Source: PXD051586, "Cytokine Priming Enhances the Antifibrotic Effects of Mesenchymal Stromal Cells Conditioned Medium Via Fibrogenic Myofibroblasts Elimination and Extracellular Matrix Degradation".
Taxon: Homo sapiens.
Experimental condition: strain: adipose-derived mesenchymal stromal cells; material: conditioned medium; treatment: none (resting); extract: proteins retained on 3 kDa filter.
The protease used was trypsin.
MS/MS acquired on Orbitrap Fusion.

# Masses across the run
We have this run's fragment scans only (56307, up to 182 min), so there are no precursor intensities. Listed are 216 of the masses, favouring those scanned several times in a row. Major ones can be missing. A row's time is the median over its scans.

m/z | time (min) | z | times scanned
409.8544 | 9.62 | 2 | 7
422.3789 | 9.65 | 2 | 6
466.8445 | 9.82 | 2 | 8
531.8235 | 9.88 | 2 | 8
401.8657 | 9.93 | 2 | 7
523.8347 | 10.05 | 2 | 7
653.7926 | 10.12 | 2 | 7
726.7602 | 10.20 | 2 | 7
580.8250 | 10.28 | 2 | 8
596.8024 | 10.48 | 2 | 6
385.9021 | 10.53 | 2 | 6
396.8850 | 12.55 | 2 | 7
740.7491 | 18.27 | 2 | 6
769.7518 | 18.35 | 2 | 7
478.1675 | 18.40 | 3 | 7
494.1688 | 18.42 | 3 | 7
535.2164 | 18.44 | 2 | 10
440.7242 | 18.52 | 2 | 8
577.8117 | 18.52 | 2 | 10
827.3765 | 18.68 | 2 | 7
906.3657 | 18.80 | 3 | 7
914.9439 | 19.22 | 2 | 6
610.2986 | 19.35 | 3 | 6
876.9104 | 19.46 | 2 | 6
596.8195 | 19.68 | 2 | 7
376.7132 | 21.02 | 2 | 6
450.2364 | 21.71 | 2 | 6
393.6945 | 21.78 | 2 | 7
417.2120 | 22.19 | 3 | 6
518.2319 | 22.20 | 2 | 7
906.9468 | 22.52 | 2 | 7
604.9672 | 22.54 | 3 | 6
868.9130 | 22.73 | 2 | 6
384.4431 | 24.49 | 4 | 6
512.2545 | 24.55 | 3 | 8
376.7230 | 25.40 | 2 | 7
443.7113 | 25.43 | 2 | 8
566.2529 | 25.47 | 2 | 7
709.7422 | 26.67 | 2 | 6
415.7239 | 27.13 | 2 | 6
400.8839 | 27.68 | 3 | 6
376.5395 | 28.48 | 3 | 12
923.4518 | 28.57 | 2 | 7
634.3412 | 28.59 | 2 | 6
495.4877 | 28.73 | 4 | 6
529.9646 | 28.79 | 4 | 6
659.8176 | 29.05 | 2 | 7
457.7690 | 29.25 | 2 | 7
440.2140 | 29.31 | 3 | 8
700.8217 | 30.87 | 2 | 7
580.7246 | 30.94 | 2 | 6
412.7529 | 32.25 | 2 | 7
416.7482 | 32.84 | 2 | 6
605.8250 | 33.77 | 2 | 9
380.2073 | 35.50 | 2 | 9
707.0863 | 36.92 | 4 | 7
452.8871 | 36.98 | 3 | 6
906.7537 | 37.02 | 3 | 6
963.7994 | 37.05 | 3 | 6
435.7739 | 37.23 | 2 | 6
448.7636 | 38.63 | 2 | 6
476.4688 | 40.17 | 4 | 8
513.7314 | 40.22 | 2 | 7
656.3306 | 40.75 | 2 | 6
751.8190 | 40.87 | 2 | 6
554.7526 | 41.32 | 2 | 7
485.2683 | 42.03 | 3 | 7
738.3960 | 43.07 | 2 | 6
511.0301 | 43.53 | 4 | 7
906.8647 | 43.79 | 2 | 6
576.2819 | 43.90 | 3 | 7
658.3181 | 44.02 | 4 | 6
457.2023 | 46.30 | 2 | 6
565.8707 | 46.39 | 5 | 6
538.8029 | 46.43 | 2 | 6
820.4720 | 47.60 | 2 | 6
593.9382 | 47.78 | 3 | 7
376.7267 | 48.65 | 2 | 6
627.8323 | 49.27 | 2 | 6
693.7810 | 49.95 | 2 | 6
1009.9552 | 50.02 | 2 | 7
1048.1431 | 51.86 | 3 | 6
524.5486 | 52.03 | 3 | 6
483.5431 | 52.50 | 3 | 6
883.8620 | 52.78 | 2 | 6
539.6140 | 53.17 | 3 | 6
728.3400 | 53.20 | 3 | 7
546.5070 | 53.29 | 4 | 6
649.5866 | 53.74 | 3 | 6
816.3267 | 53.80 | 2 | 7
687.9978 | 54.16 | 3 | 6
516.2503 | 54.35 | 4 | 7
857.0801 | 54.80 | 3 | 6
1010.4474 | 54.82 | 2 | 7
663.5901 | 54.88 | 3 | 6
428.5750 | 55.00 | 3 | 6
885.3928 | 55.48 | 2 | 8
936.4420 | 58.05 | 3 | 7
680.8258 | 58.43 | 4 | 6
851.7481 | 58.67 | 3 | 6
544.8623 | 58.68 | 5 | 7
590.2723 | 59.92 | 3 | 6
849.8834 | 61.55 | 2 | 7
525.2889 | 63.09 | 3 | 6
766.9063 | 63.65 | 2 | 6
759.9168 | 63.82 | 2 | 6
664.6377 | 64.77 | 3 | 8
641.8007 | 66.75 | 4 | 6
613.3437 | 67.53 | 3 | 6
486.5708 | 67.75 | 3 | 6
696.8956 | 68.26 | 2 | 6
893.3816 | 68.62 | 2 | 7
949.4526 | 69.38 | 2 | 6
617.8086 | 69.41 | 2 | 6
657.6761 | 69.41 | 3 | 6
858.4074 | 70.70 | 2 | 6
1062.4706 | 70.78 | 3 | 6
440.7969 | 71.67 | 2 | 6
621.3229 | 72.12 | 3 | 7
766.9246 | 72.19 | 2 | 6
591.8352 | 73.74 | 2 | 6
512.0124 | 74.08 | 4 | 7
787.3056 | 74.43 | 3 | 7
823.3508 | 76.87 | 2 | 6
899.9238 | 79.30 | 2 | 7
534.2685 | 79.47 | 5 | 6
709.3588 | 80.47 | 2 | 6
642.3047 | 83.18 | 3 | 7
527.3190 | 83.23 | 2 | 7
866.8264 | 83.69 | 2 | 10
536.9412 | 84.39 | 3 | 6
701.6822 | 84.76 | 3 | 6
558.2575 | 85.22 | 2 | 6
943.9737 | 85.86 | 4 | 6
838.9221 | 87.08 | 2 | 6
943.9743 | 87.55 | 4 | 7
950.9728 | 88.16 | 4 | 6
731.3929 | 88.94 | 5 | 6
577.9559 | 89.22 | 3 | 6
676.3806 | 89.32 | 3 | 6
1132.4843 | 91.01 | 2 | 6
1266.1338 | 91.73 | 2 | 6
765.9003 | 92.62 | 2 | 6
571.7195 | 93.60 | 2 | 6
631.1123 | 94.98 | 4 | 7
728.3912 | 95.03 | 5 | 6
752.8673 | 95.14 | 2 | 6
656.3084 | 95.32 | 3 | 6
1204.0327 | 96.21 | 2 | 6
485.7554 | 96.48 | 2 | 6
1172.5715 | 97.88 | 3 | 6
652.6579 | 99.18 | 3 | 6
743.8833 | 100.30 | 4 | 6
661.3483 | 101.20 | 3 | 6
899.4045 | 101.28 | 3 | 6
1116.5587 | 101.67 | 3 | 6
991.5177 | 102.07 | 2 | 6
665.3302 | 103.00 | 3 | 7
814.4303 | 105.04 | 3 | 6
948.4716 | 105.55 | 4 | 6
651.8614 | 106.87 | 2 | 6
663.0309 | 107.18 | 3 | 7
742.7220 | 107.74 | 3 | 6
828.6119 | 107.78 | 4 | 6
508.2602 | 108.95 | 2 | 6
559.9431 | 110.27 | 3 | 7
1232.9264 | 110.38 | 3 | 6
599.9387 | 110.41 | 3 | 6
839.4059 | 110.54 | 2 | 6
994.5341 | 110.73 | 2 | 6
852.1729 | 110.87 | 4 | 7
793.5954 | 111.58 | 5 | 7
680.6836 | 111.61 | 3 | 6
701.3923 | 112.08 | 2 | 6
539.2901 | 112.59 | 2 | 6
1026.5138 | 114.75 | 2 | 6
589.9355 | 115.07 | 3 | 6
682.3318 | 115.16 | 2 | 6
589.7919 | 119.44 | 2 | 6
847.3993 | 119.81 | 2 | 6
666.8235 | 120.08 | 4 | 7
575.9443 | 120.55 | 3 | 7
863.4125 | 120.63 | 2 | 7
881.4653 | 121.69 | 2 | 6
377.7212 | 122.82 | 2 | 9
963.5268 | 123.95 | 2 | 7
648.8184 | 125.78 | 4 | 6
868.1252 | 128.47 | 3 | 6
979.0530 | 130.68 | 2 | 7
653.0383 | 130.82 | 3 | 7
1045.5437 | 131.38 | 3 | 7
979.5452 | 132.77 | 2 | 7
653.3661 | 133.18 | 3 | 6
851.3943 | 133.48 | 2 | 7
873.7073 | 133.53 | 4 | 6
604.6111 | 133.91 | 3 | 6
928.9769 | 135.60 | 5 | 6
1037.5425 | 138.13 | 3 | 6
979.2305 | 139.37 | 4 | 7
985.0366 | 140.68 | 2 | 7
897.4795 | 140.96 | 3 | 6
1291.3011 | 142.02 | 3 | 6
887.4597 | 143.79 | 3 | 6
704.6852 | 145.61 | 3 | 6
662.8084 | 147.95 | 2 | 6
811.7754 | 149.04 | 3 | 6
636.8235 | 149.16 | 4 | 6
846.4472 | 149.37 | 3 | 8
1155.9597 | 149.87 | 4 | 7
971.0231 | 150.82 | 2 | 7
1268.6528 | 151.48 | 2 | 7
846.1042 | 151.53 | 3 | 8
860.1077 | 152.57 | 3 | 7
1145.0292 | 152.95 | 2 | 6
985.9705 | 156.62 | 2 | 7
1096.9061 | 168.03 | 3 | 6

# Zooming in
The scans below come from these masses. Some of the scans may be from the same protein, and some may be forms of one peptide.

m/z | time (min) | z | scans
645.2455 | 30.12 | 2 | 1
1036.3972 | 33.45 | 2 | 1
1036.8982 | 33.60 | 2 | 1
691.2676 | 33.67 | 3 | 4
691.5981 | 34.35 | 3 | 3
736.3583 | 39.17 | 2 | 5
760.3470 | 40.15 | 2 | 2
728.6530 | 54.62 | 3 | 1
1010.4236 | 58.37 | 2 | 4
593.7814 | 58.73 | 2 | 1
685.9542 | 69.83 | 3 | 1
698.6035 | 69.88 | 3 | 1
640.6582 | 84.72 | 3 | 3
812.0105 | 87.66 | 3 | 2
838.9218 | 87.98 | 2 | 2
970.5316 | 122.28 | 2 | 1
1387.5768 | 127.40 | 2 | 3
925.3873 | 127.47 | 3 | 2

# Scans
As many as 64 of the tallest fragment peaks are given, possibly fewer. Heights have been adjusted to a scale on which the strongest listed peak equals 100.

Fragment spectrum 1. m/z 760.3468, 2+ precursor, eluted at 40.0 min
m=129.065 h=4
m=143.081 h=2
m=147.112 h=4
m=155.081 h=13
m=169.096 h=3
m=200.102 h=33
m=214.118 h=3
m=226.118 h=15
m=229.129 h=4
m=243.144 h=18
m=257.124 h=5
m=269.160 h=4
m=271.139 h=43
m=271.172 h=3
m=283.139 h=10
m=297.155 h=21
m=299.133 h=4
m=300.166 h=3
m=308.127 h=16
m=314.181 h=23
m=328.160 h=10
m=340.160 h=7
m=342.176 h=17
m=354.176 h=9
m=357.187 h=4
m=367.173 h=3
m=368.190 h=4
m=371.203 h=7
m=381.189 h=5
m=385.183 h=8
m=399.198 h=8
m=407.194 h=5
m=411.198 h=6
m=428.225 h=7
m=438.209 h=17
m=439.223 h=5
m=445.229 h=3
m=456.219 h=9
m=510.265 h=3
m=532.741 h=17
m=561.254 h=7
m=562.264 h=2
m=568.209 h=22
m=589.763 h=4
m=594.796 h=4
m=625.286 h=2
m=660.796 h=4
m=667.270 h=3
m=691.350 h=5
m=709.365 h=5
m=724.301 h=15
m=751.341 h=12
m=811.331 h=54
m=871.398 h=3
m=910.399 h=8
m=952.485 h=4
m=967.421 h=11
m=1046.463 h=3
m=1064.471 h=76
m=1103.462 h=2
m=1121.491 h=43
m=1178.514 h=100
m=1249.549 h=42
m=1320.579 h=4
Peak identities: y1 +K = 147.112 | y2 +C(cm) = 308.127 | y3 +V = 407.194 | y4 +C(cm) = 568.209 | y5 +V = 667.270 | y6 +G = 724.301 | y7 +S = 811.331 | y8 +V = 910.399 | y9 +G = 967.421 | y10 +P = 1064.471 | y10^2+ = 532.741 | y11 +G = 1121.491 | y11^2+ = 561.254 | y12 +G = 1178.514 | y12^2+ = 589.763 | y13 +A = 1249.549 | y13^2+ = 625.286 | y14 +A = 1320.579 | y14^2+ = 660.796 | b2 +AG = 129.065 | b3 +A = 200.102 | b4 +A = 271.139 | b5 +A = 342.176 | b6 +G = 399.198 | b7 +G = 456.219 | b10 +PGV = 709.365 | b13 +SGV = 952.485 | y10-18 = 1046.463 | b6-18 = 381.189 | b7-18 = 438.209 | b10-18 = 691.350 | a4 = 243.144 | a5 = 314.181 | a6 = 371.203 | a7 = 428.225 | precursor-18^2+ = 751.341 | int AA = 143.081 | int GP = 155.081 | int AAA = 214.118 | int AAGG = 257.124 | int AGGP = 283.139
Matches:
  AGAAAGGPGVSGVC(cm)VC(cm)K (prob. 0.99)

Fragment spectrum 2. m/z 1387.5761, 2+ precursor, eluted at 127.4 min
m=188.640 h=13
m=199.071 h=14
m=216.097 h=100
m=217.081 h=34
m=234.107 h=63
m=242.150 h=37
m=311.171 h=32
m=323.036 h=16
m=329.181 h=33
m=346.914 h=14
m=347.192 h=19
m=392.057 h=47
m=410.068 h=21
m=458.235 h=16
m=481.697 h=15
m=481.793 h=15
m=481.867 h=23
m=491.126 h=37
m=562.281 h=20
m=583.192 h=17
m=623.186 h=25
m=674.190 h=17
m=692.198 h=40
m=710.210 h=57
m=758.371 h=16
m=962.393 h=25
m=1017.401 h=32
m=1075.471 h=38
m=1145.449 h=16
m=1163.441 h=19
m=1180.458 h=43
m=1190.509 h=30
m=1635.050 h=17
Peak identities: y2 +QS = 234.107 | y3 +L = 347.192 | y5 +NT = 562.281 | b2 +C(cm)C(cm) = 323.036 | b3 +S = 410.068 | b6 +VNS = 710.210 | b9 +PPL = 1017.401 | b10 +Y = 1180.458 | y2-18 = 216.097 | y2-17 = 217.081 | y3-18 = 329.181 | b3-18 = 392.057 | b4-18 = 491.126 | b6-18 = 692.198 | b10-17 = 1163.441 | int LQ = 242.150
Matches:
  C(cm)C(cm)SVNSPPLYC(cm)NSEIDAEINTLQS (prob. 0.90)

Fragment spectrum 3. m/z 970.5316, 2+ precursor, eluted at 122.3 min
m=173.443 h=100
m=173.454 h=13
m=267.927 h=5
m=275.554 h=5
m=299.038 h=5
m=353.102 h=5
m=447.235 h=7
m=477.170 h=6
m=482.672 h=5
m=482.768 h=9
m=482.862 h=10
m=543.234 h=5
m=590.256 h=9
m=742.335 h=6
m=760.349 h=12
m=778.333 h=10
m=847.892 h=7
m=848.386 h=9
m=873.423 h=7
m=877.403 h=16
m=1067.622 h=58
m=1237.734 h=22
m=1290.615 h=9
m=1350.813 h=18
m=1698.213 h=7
Peak identities: y3 +WNK = 447.235 | y9 = 1067.622 | y11 +GI = 1237.734 | y12 +I = 1350.813 | b5 = 590.256 | b7 +IG = 760.349 | b8 +I = 873.423 | b7-18 = 742.335
Matches:
  LSC(cm)EVIGIPTPVLIWNK (prob. 0.90)

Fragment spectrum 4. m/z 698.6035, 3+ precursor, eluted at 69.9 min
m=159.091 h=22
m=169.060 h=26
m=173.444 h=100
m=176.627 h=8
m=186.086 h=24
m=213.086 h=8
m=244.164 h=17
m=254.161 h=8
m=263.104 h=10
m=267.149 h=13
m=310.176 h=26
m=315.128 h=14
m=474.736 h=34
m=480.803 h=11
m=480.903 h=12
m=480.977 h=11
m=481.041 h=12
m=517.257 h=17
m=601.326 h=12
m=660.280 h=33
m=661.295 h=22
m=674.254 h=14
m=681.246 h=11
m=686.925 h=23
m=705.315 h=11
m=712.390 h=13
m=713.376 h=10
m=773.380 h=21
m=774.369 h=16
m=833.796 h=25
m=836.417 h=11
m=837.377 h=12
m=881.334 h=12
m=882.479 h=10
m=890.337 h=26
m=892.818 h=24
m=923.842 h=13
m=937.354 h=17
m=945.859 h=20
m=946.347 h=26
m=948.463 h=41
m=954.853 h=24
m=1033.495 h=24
Peak identities: y2 +YK = 310.176 | y13^2+ = 833.796 | y14^2+ +L = 890.337 | y15^2+ +E = 954.853 | b2 +GQ = 186.086 | b3 +E = 315.128 | y14-18^2+ = 881.334 | y15-18^2+ = 945.859 | y15-17^2+ = 946.347 | b2-17 = 169.060
Matches:
  GQELC(cm)ADYSENTFTEYK with a calcium ion in place of two protons (+37.947 Da); the site is not settled (prob. 0.40)

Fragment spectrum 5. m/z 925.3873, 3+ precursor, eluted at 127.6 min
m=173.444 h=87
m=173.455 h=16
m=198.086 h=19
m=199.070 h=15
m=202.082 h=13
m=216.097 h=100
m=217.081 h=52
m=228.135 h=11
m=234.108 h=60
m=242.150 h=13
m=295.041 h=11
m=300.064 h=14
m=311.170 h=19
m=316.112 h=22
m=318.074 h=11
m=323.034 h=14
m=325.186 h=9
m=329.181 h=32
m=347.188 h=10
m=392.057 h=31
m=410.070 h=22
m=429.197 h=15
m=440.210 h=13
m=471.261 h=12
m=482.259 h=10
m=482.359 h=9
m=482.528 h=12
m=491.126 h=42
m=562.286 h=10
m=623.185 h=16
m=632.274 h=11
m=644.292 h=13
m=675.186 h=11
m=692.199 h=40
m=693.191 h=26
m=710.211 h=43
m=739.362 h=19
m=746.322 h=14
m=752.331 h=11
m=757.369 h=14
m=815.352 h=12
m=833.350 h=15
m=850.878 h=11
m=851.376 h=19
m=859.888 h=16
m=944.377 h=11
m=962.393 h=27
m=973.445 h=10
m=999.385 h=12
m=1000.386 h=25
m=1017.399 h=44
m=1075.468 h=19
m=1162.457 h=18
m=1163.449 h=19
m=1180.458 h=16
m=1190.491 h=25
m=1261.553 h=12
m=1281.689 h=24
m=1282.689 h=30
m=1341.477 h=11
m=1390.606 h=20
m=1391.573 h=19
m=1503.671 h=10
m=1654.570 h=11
The same neutral mass as scan 2, in a different charge state and at about the same time. Shared peaks include scan 2's b2, b3, b6, b9, b10, y2, y3 and y5.
Peak identities: y2 +QS = 234.108 | y3 +L = 347.188 | y5 +NT = 562.286 | b2 +C(cm)C(cm) = 323.034 | b3 +S = 410.070 | b5 +VN = 623.185 | b6 +S = 710.211 | b9 +PPL = 1017.399 | b10 +Y = 1180.458 | b11 +C(cm) = 1341.477 | y2-18 = 216.097 | y2-17 = 217.081 | y3-18 = 329.181 | y9-17 = 973.445 | b3-18 = 392.057 | b4-18 = 491.126 | b6-18 = 692.199 | b6-17 = 693.191 | b9-18 = 999.385 | b9-17 = 1000.386 | b10-18 = 1162.457 | b10-17 = 1163.449 | b14-17 = 1654.570 | a2 = 295.041 | int NS = 202.082 | int IN = 228.135 | int LQ = 242.150 | int DAE = 316.112 | int EIDA = 429.197 | int PPLY = 471.261 | int PPLYC(cm) = 632.274
Matches:
  C(cm)C(cm)SVNSPPLYC(cm)NSEIDAEINTLQS (prob. 0.90)

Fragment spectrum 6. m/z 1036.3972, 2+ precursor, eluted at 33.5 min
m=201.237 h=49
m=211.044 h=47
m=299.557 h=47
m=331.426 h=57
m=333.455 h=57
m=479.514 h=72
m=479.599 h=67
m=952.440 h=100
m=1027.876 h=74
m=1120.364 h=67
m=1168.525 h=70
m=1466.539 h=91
Peak identities: y9 = 952.440 | y11 +SE = 1168.525 | b9 = 1120.364 | precursor-17^2+ = 1027.876
Matches:
  SLDEC(cm)C(cm)HSESSTAC(cm)LNAK (prob. 0.60)

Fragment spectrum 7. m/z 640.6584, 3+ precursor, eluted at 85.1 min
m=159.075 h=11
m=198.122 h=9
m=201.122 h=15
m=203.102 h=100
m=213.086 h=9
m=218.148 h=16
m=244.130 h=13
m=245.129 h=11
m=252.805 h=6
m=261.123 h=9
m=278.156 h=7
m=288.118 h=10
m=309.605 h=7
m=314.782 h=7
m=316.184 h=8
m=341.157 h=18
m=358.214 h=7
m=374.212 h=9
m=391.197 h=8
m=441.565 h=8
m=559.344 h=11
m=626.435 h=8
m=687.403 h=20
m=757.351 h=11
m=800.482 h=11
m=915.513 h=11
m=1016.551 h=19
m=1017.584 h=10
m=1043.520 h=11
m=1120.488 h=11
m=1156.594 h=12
Peak identities: y2 +AK = 218.148 | y5 +ELV = 559.344 | y6 +Q = 687.403 | y7 +L = 800.482 | y8 +D = 915.513 | y9 +T = 1016.551 | b2 +GK(cm) = 244.130 | b3 +F = 391.197 | b10 = 1120.488 | y2-17 = 201.122 | b7-18 = 757.351 | int DAT = 288.118
Matches:
  GK(cm)FPDATETDLQELVAK (prob. 0.70)

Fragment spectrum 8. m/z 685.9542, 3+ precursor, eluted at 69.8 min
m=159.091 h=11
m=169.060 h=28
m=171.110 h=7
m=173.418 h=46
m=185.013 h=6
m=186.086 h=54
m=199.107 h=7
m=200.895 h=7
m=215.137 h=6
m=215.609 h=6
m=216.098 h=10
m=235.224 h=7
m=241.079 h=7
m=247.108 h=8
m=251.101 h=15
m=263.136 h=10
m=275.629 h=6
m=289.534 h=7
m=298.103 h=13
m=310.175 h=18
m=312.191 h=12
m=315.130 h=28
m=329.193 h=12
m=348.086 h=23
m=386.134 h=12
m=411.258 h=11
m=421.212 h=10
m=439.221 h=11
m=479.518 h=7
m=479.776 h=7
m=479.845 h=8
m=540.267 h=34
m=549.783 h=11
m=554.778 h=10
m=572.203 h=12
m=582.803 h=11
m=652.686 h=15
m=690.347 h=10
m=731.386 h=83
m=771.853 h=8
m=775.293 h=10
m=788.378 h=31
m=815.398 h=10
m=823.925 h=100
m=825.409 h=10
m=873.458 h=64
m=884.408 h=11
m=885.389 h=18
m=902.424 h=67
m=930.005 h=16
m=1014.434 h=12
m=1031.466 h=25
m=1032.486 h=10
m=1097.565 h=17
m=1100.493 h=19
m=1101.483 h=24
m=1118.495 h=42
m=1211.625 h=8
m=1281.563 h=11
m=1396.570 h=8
Peak identities: y2 +YK = 310.175 | y3 +E = 439.221 | y4 +T = 540.267 | y6 +TF = 788.378 | y7 +N = 902.424 | y8 +E = 1031.466 | y9 +S = 1118.495 | y10 +Y = 1281.563 | y11 +D = 1396.570 | b2 +GQ = 186.086 | b3 +E = 315.130 | b7 = 775.293 | y3-18 = 421.212 | y7-18 = 884.408 | y7-17 = 885.389 | y8-17 = 1014.434 | y9-18 = 1100.493 | y9-17 = 1101.483 | b2-17 = 169.060 | b3-17 = 298.103 | b5-17 = 572.203 | int NT = 216.098 | int YS = 251.101 | int C(cm)AD = 348.086
Matches:
  GQELC(cm)ADYSENTFTEYK (prob. 0.99)

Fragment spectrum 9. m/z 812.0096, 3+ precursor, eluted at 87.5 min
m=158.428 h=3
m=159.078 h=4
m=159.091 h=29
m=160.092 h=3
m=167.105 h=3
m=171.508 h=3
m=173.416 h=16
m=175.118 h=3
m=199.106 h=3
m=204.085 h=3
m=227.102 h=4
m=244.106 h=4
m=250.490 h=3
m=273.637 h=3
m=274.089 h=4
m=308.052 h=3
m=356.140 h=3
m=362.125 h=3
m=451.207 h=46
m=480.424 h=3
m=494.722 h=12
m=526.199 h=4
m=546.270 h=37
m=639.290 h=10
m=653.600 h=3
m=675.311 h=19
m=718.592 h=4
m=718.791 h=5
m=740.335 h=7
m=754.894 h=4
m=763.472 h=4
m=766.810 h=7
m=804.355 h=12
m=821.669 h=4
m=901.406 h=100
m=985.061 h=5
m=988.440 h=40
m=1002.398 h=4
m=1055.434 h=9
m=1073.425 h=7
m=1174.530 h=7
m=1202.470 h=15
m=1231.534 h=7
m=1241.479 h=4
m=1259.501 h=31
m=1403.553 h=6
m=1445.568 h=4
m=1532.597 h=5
Peak identities: none made
Matches: no reliable match

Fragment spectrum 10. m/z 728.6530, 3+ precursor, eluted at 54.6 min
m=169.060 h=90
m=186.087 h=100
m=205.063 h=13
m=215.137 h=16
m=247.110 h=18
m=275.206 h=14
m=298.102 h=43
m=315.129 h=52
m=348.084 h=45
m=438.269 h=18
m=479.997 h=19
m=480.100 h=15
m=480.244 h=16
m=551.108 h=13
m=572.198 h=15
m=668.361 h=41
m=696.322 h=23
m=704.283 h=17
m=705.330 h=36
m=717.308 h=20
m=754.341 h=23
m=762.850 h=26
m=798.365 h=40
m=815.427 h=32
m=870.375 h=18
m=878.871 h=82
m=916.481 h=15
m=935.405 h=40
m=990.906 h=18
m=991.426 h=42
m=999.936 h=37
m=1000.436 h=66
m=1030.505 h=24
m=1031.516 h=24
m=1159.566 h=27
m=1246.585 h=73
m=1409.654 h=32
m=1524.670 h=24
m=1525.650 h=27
Against scan 8, the neutral mass is about 128.10 Da heavier. The peaks in common include scan 8's b2 and b3. Shifted by that mass: that scan's y2 to 438.269 (y3 here), y4 to 668.361 (y5 here), y6 to 916.481 (y7 here), y7 to 1030.505 (y8 here), y8 to 1159.566 (y9 here).
Peak identities: y2 +KK = 275.206 | y3 +Y = 438.269 | y5 +TE = 668.361 | y6 +F = 815.427 | y7 +T = 916.481 | y8 +N = 1030.505 | y9 +E = 1159.566 | y10 +S = 1246.585 | y11 +Y = 1409.654 | y11^2+ = 705.330 | y12 +D = 1524.670 | y12^2+ = 762.850 | y13^2+ +A = 798.365 | y14^2+ +C(cm) = 878.871 | y15^2+ +L = 935.405 | y16^2+ +E = 999.936 | b2 +GQ = 186.087 | b3 +E = 315.129 | y11-18^2+ = 696.322 | y12-17^2+ = 754.341 | y14-17^2+ = 870.375 | y16-17^2+ = 991.426 | b2-17 = 169.060 | b3-17 = 298.102 | b5-17 = 572.198 | int C(cm)AD = 348.084 | y16^2+ iso1 = 1000.436 | y8 iso1 = 1031.516
Matches:
  GQELC(cm)ADYSENTFTEYKK (prob. 0.99)

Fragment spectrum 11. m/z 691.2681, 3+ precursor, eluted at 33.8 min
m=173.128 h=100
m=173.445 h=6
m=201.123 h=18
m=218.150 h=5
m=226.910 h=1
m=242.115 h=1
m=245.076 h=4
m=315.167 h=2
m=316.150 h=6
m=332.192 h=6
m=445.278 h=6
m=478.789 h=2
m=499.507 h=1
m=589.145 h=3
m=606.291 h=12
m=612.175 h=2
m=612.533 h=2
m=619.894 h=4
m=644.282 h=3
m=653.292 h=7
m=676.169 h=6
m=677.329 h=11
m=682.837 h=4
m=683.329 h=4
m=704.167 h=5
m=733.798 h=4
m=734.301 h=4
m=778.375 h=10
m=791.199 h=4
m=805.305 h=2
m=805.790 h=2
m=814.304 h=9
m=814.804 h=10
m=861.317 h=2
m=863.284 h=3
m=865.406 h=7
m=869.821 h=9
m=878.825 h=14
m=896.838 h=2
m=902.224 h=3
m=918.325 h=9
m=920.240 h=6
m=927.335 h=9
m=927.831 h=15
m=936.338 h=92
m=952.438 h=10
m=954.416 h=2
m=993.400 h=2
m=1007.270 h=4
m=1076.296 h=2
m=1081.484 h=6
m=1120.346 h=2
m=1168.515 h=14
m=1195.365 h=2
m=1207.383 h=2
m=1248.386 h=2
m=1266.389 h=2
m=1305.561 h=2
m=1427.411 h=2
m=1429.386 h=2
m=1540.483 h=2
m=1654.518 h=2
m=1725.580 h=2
Peak identities: y2 +AK = 218.150 | y3 +N = 332.192 | y4 +L = 445.278 | y5 +C(cm) = 606.291 | y6 +A = 677.329 | y7 +T = 778.375 | y8 +S = 865.406 | y9 +S = 952.438 | y10 +E = 1081.484 | y11 +S = 1168.515 | y12 +H = 1305.561 | y12^2+ = 653.292 | y13^2+ +C(cm) = 733.798 | y14^2+ +C(cm) = 814.304 | y15^2+ +E = 878.825 | y16^2+ +D = 936.338 | b2 +SL = 201.123 | b3 +D = 316.150 | b9 = 1120.346 | b10 +S = 1207.383 | b16^2+ = 927.831 | y3-17 = 315.167 | y12-18^2+ = 644.282 | y14-18^2+ = 805.305 | y14-17^2+ = 805.790 | y15-18^2+ = 869.821 | y16-18^2+ = 927.335 | a2 = 173.128 | int DE = 245.076 | y13^2+ iso1 = 734.301 | y14^2+ iso1 = 814.804
Matches:
  SLDEC(cm)C(cm)HSESSTAC(cm)LNAK (prob. 0.99)

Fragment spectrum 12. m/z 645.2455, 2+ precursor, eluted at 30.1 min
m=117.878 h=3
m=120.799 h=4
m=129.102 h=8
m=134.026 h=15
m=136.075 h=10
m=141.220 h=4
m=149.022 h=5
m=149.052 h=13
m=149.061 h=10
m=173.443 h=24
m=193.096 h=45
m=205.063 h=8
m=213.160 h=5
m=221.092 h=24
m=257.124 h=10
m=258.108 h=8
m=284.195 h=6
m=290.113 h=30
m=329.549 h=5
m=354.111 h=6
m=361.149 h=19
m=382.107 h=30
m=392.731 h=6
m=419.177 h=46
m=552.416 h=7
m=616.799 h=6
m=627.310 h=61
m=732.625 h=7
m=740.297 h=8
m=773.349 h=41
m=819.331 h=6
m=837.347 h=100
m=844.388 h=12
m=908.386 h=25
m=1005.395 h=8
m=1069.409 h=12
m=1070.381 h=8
Peak identities: y6 = 740.297 | y7 +P = 837.347 | y7^2+ = 419.177 | y8 +A = 908.386 | y9 +C(cm) = 1069.409 | b2 +GY = 221.092 | b3 +C(cm) = 382.107 | y1-18 = 129.102 | y7-64 = 773.349 | y7-18 = 819.331 | y8-64 = 844.388 | a2 = 193.096 | a3 = 354.111 | int GM(ox) = 205.063 | Imm-Y = 136.075
Matches:
  GYC(cm)APGM(ox)EC(cm)VK (prob. 0.90)

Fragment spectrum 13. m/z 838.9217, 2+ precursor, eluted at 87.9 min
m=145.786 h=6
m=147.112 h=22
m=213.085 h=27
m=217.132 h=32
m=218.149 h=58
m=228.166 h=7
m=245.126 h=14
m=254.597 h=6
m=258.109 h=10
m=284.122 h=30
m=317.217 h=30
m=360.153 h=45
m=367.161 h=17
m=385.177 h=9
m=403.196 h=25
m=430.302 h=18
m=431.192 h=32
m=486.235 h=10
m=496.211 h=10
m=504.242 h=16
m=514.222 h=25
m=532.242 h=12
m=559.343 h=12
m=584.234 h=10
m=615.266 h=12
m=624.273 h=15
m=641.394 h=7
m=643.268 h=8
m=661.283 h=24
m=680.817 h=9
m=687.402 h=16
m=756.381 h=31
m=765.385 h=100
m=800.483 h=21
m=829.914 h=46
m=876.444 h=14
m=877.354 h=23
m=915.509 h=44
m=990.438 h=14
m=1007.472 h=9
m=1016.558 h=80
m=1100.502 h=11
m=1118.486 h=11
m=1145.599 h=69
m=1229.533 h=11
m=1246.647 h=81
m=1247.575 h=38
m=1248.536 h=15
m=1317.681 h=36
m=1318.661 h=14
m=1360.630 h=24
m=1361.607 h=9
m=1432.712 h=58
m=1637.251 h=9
Peak identities: y1 +K = 147.112 | y2 +A = 218.149 | y3 +V = 317.217 | y4 +L = 430.302 | y5 +E = 559.343 | y6 +Q = 687.402 | y7 +L = 800.483 | y8 +D = 915.509 | y9 +T = 1016.558 | y10 +E = 1145.599 | y11 +T = 1246.647 | y12 +A = 1317.681 | y13 +D = 1432.712 | y14^2+ +P = 765.385 | b2 +FP = 245.126 | b3 +D = 360.153 | b4 +A = 431.192 | b5 +T = 532.242 | b6 +E = 661.283 | b8 +TD = 877.354 | b9 +L = 990.438 | b10 +Q = 1118.486 | b12 +EL = 1360.630 | y14-18^2+ = 756.381 | b5-18 = 514.222 | b6-18 = 643.268 | b11-18 = 1229.533 | a2 = 217.132 | a4 = 403.196 | a5 = 504.242 | precursor-18^2+ = 829.914 | int PD = 213.085 | int QE = 258.109 | int PDA = 284.122
Matches:
  FPDATETDLQELVAK (prob. 0.99)

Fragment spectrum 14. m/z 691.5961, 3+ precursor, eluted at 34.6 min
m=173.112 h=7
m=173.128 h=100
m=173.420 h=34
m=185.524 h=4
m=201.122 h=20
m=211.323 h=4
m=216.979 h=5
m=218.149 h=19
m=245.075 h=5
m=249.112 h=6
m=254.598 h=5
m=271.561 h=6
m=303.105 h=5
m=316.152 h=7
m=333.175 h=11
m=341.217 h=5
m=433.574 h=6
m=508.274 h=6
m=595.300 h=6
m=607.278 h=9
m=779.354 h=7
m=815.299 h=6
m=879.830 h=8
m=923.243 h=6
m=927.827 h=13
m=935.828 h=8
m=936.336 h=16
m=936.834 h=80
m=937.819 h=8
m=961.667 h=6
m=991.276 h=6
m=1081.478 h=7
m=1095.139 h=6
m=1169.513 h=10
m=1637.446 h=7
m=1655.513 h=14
Compared with scan 11, this peptide measures about 0.98 Da heavier. Recurring here: that scan's b2, b3 and y2. Shifted by that mass, divided by the ion's charge: that scan's y3 to 333.175, y5 to 607.278, y7 to 779.354, y11 to 1169.513, y16^2+ to 936.834.
Peak identities: y2 +AK = 218.149 | y3 +N(deam) = 333.175 | y5 +C(cm)L = 607.278 | y7 +TA = 779.354 | y11 = 1169.513 | y16^2+ = 936.834 | b2 +SL = 201.122 | b3 +D = 316.152 | y16-18^2+ = 927.827 | a2 = 173.128 | int DE = 245.075
Matches:
  SLDEC(cm)C(cm)HSESSTAC(cm)LN(deam)AK (prob. 0.90)

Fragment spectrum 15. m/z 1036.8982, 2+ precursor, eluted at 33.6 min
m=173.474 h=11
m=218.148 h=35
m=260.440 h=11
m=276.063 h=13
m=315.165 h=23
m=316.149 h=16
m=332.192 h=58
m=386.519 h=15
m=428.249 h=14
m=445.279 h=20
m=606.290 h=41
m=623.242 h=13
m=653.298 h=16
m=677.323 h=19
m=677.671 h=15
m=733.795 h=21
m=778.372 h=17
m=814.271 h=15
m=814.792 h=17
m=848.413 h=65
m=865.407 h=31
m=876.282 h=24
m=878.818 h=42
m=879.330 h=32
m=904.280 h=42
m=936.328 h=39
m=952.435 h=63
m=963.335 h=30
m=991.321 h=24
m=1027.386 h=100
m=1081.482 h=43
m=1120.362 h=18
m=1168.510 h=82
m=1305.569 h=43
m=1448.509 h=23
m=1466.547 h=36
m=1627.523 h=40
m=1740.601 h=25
Peak identities: y2 +AK = 218.148 | y3 +N = 332.192 | y4 +L = 445.279 | y5 +C(cm) = 606.290 | y6 +A = 677.323 | y7 +T = 778.372 | y8 +S = 865.407 | y9 +S = 952.435 | y10 +E = 1081.482 | y11 +S = 1168.510 | y12 +H = 1305.569 | y12^2+ = 653.298 | y13^2+ +C(cm) = 733.795 | y15^2+ +EC(cm) = 878.818 | y16^2+ +D = 936.328 | b3 +SLD = 316.149 | b7 = 904.280 | b8 +S = 991.321 | b9 +E = 1120.362 | b14 = 1627.523 | b14^2+ = 814.271 | b15 +L = 1740.601 | b17^2+ +NA = 963.335 | y3-17 = 315.165 | y4-17 = 428.249 | b13-18 = 1448.509 | a7 = 876.282 | precursor-18^2+ = 1027.386
Matches:
  SLDEC(cm)C(cm)HSESSTAC(cm)LNAK as its M+1 isotope (prob. 0.99)

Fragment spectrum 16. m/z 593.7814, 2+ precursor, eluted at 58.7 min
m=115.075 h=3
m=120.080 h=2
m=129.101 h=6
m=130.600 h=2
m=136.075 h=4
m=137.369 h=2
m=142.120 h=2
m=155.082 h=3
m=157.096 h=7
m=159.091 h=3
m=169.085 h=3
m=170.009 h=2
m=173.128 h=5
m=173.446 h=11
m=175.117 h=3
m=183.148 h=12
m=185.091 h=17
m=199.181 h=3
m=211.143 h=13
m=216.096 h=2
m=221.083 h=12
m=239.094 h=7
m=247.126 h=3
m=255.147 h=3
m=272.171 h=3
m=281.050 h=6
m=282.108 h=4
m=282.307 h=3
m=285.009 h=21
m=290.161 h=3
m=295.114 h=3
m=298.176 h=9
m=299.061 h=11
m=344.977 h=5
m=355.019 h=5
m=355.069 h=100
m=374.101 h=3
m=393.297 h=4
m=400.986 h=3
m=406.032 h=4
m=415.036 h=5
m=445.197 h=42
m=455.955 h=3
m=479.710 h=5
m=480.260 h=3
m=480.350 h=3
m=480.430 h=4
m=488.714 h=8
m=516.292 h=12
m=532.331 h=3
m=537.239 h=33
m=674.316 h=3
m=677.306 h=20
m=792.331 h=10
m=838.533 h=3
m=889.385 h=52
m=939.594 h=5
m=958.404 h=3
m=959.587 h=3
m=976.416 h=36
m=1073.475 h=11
Peak identities: y1 +R = 175.117 | y2 +P = 272.171 | y4 +PF = 516.292 | y5 +C(cm) = 677.306 | y6 +D = 792.331 | y7 +P = 889.385 | y7^2+ = 445.197 | y8 +S = 976.416 | y8^2+ = 488.714 | y9 +P = 1073.475 | y9^2+ = 537.239 | b2 +LP = 211.143 | b3 +S = 298.176 | y2-17 = 255.147 | y8-18 = 958.404 | y8-18^2+ = 479.710 | a2 = 183.148 | int PS-28 = 157.096 | int PS = 185.091 | int PDC(cm) = 374.101 | Imm-F = 120.080
Matches:
  LPSPDC(cm)PFPR (prob. 0.99)

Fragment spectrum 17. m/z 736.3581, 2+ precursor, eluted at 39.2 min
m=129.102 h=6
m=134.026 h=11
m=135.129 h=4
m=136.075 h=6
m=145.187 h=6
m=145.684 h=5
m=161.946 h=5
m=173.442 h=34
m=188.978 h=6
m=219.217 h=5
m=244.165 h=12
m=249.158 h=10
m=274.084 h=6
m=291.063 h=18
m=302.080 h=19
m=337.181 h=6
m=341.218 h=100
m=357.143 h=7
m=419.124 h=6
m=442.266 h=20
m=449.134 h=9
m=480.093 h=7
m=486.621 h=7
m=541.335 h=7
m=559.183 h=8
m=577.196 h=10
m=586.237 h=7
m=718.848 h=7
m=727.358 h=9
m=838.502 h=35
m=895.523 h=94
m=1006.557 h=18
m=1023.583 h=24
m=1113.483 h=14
Peak identities: y2 +PK = 244.165 | y3 +P = 341.218 | y4 +T = 442.266 | y5 +V = 541.335 | y8 +PSI = 838.502 | y9 +G = 895.523 | y10 +Q = 1023.583 | b4 = 449.134 | b5 +Q = 577.196 | y1-18 = 129.102 | y10-17 = 1006.557 | b3-18 = 302.080 | b5-18 = 559.183 | b11-18 = 1113.483 | precursor-18^2+ = 727.358 | int C(cm)E = 291.063 | int C(cm)EQ = 419.124
Matches:
  GTC(cm)EQGPSIVTPPK (prob. 0.99)

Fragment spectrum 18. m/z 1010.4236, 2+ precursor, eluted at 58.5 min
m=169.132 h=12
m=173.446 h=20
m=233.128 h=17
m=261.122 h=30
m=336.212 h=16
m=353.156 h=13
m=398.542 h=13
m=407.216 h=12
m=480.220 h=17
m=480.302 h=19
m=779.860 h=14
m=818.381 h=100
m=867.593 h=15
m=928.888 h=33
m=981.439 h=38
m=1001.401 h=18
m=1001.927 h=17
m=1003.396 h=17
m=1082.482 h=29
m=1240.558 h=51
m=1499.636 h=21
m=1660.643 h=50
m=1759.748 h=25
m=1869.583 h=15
Peak identities: y7 = 818.381 | y8 +Y = 981.439 | y9 +T = 1082.482 | y11 +GT = 1240.558 | y14 +GSD = 1499.636 | y15 +C(cm) = 1660.643 | y17^2+ +PV = 928.888 | b2 +YP = 261.122 | a2 = 233.128 | precursor-18^2+ = 1001.401
Matches:
  YPVC(cm)GSDGTTYPSGC(cm)QLR (prob. 0.90)

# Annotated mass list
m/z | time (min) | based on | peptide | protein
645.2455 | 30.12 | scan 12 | GYC(cm)APGM(ox)EC(cm)VK | IGFBP7
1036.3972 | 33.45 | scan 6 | SLDEC(cm)C(cm)HSESSTAC(cm)LNAK (uncertain) | GC of Bos taurus, a contaminant, if the peptide is right
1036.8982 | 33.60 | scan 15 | SLDEC(cm)C(cm)HSESSTAC(cm)LNAK as its M+1 isotope | GC of Bos taurus, a contaminant
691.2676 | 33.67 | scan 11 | SLDEC(cm)C(cm)HSESSTAC(cm)LNAK | GC of Bos taurus, a contaminant
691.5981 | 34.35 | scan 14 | SLDEC(cm)C(cm)HSESSTAC(cm)LN(deam)AK | GC of Bos taurus, a contaminant
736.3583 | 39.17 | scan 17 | GTC(cm)EQGPSIVTPPK | IGFBP7
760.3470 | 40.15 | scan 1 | AGAAAGGPGVSGVC(cm)VC(cm)K | IGFBP7
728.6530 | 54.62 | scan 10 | GQELC(cm)ADYSENTFTEYKK | GC of Bos taurus, a contaminant
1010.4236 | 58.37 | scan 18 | YPVC(cm)GSDGTTYPSGC(cm)QLR | IGFBP7
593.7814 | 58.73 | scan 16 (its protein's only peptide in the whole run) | LPSPDC(cm)PFPR | CCN2 (rests on one peptide)
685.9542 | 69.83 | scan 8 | GQELC(cm)ADYSENTFTEYK | GC of Bos taurus, a contaminant
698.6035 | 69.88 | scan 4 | GQELC(cm)ADYSENTFTEYK and a calcium ion in place of two protons (+37.947 Da), position not fixed by the fragments (only a guess) | GC of Bos taurus, a contaminant, if the peptide is right
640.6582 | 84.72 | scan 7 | GK(cm)FPDATETDLQELVAK (uncertain) | GC of Bos taurus, a contaminant, if the peptide is right
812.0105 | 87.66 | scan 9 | unknown | -
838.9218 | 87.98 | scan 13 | FPDATETDLQELVAK | GC of Bos taurus, a contaminant
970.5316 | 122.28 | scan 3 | LSC(cm)EVIGIPTPVLIWNK | IGFBP7
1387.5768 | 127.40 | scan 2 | C(cm)C(cm)SVNSPPLYC(cm)NSEIDAEINTLQS | GC of Bos taurus, a contaminant
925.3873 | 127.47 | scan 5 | C(cm)C(cm)SVNSPPLYC(cm)NSEIDAEINTLQS | GC of Bos taurus, a contaminant

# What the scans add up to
- Scans 1, 3, 12, 17 and 18: 5 peptides of Insulin-like growth factor-binding protein 7 (IGFBP7, Q16270). These scans cover residues 79-89, 98-114, 117-134, 154-167 and 179-195 of its 282 residues.
- Scans 2, 5, 8, 10, 11, 13, 14 and 15: 5 peptides of Vitamin D-binding protein (GC, Q3MHN5, Bos taurus), a common contaminant. These scans cover residues 370-387, 402-419, 429-443 and 451-474 of its 474 residues. Scans 4, 6 and 7 may belong here too.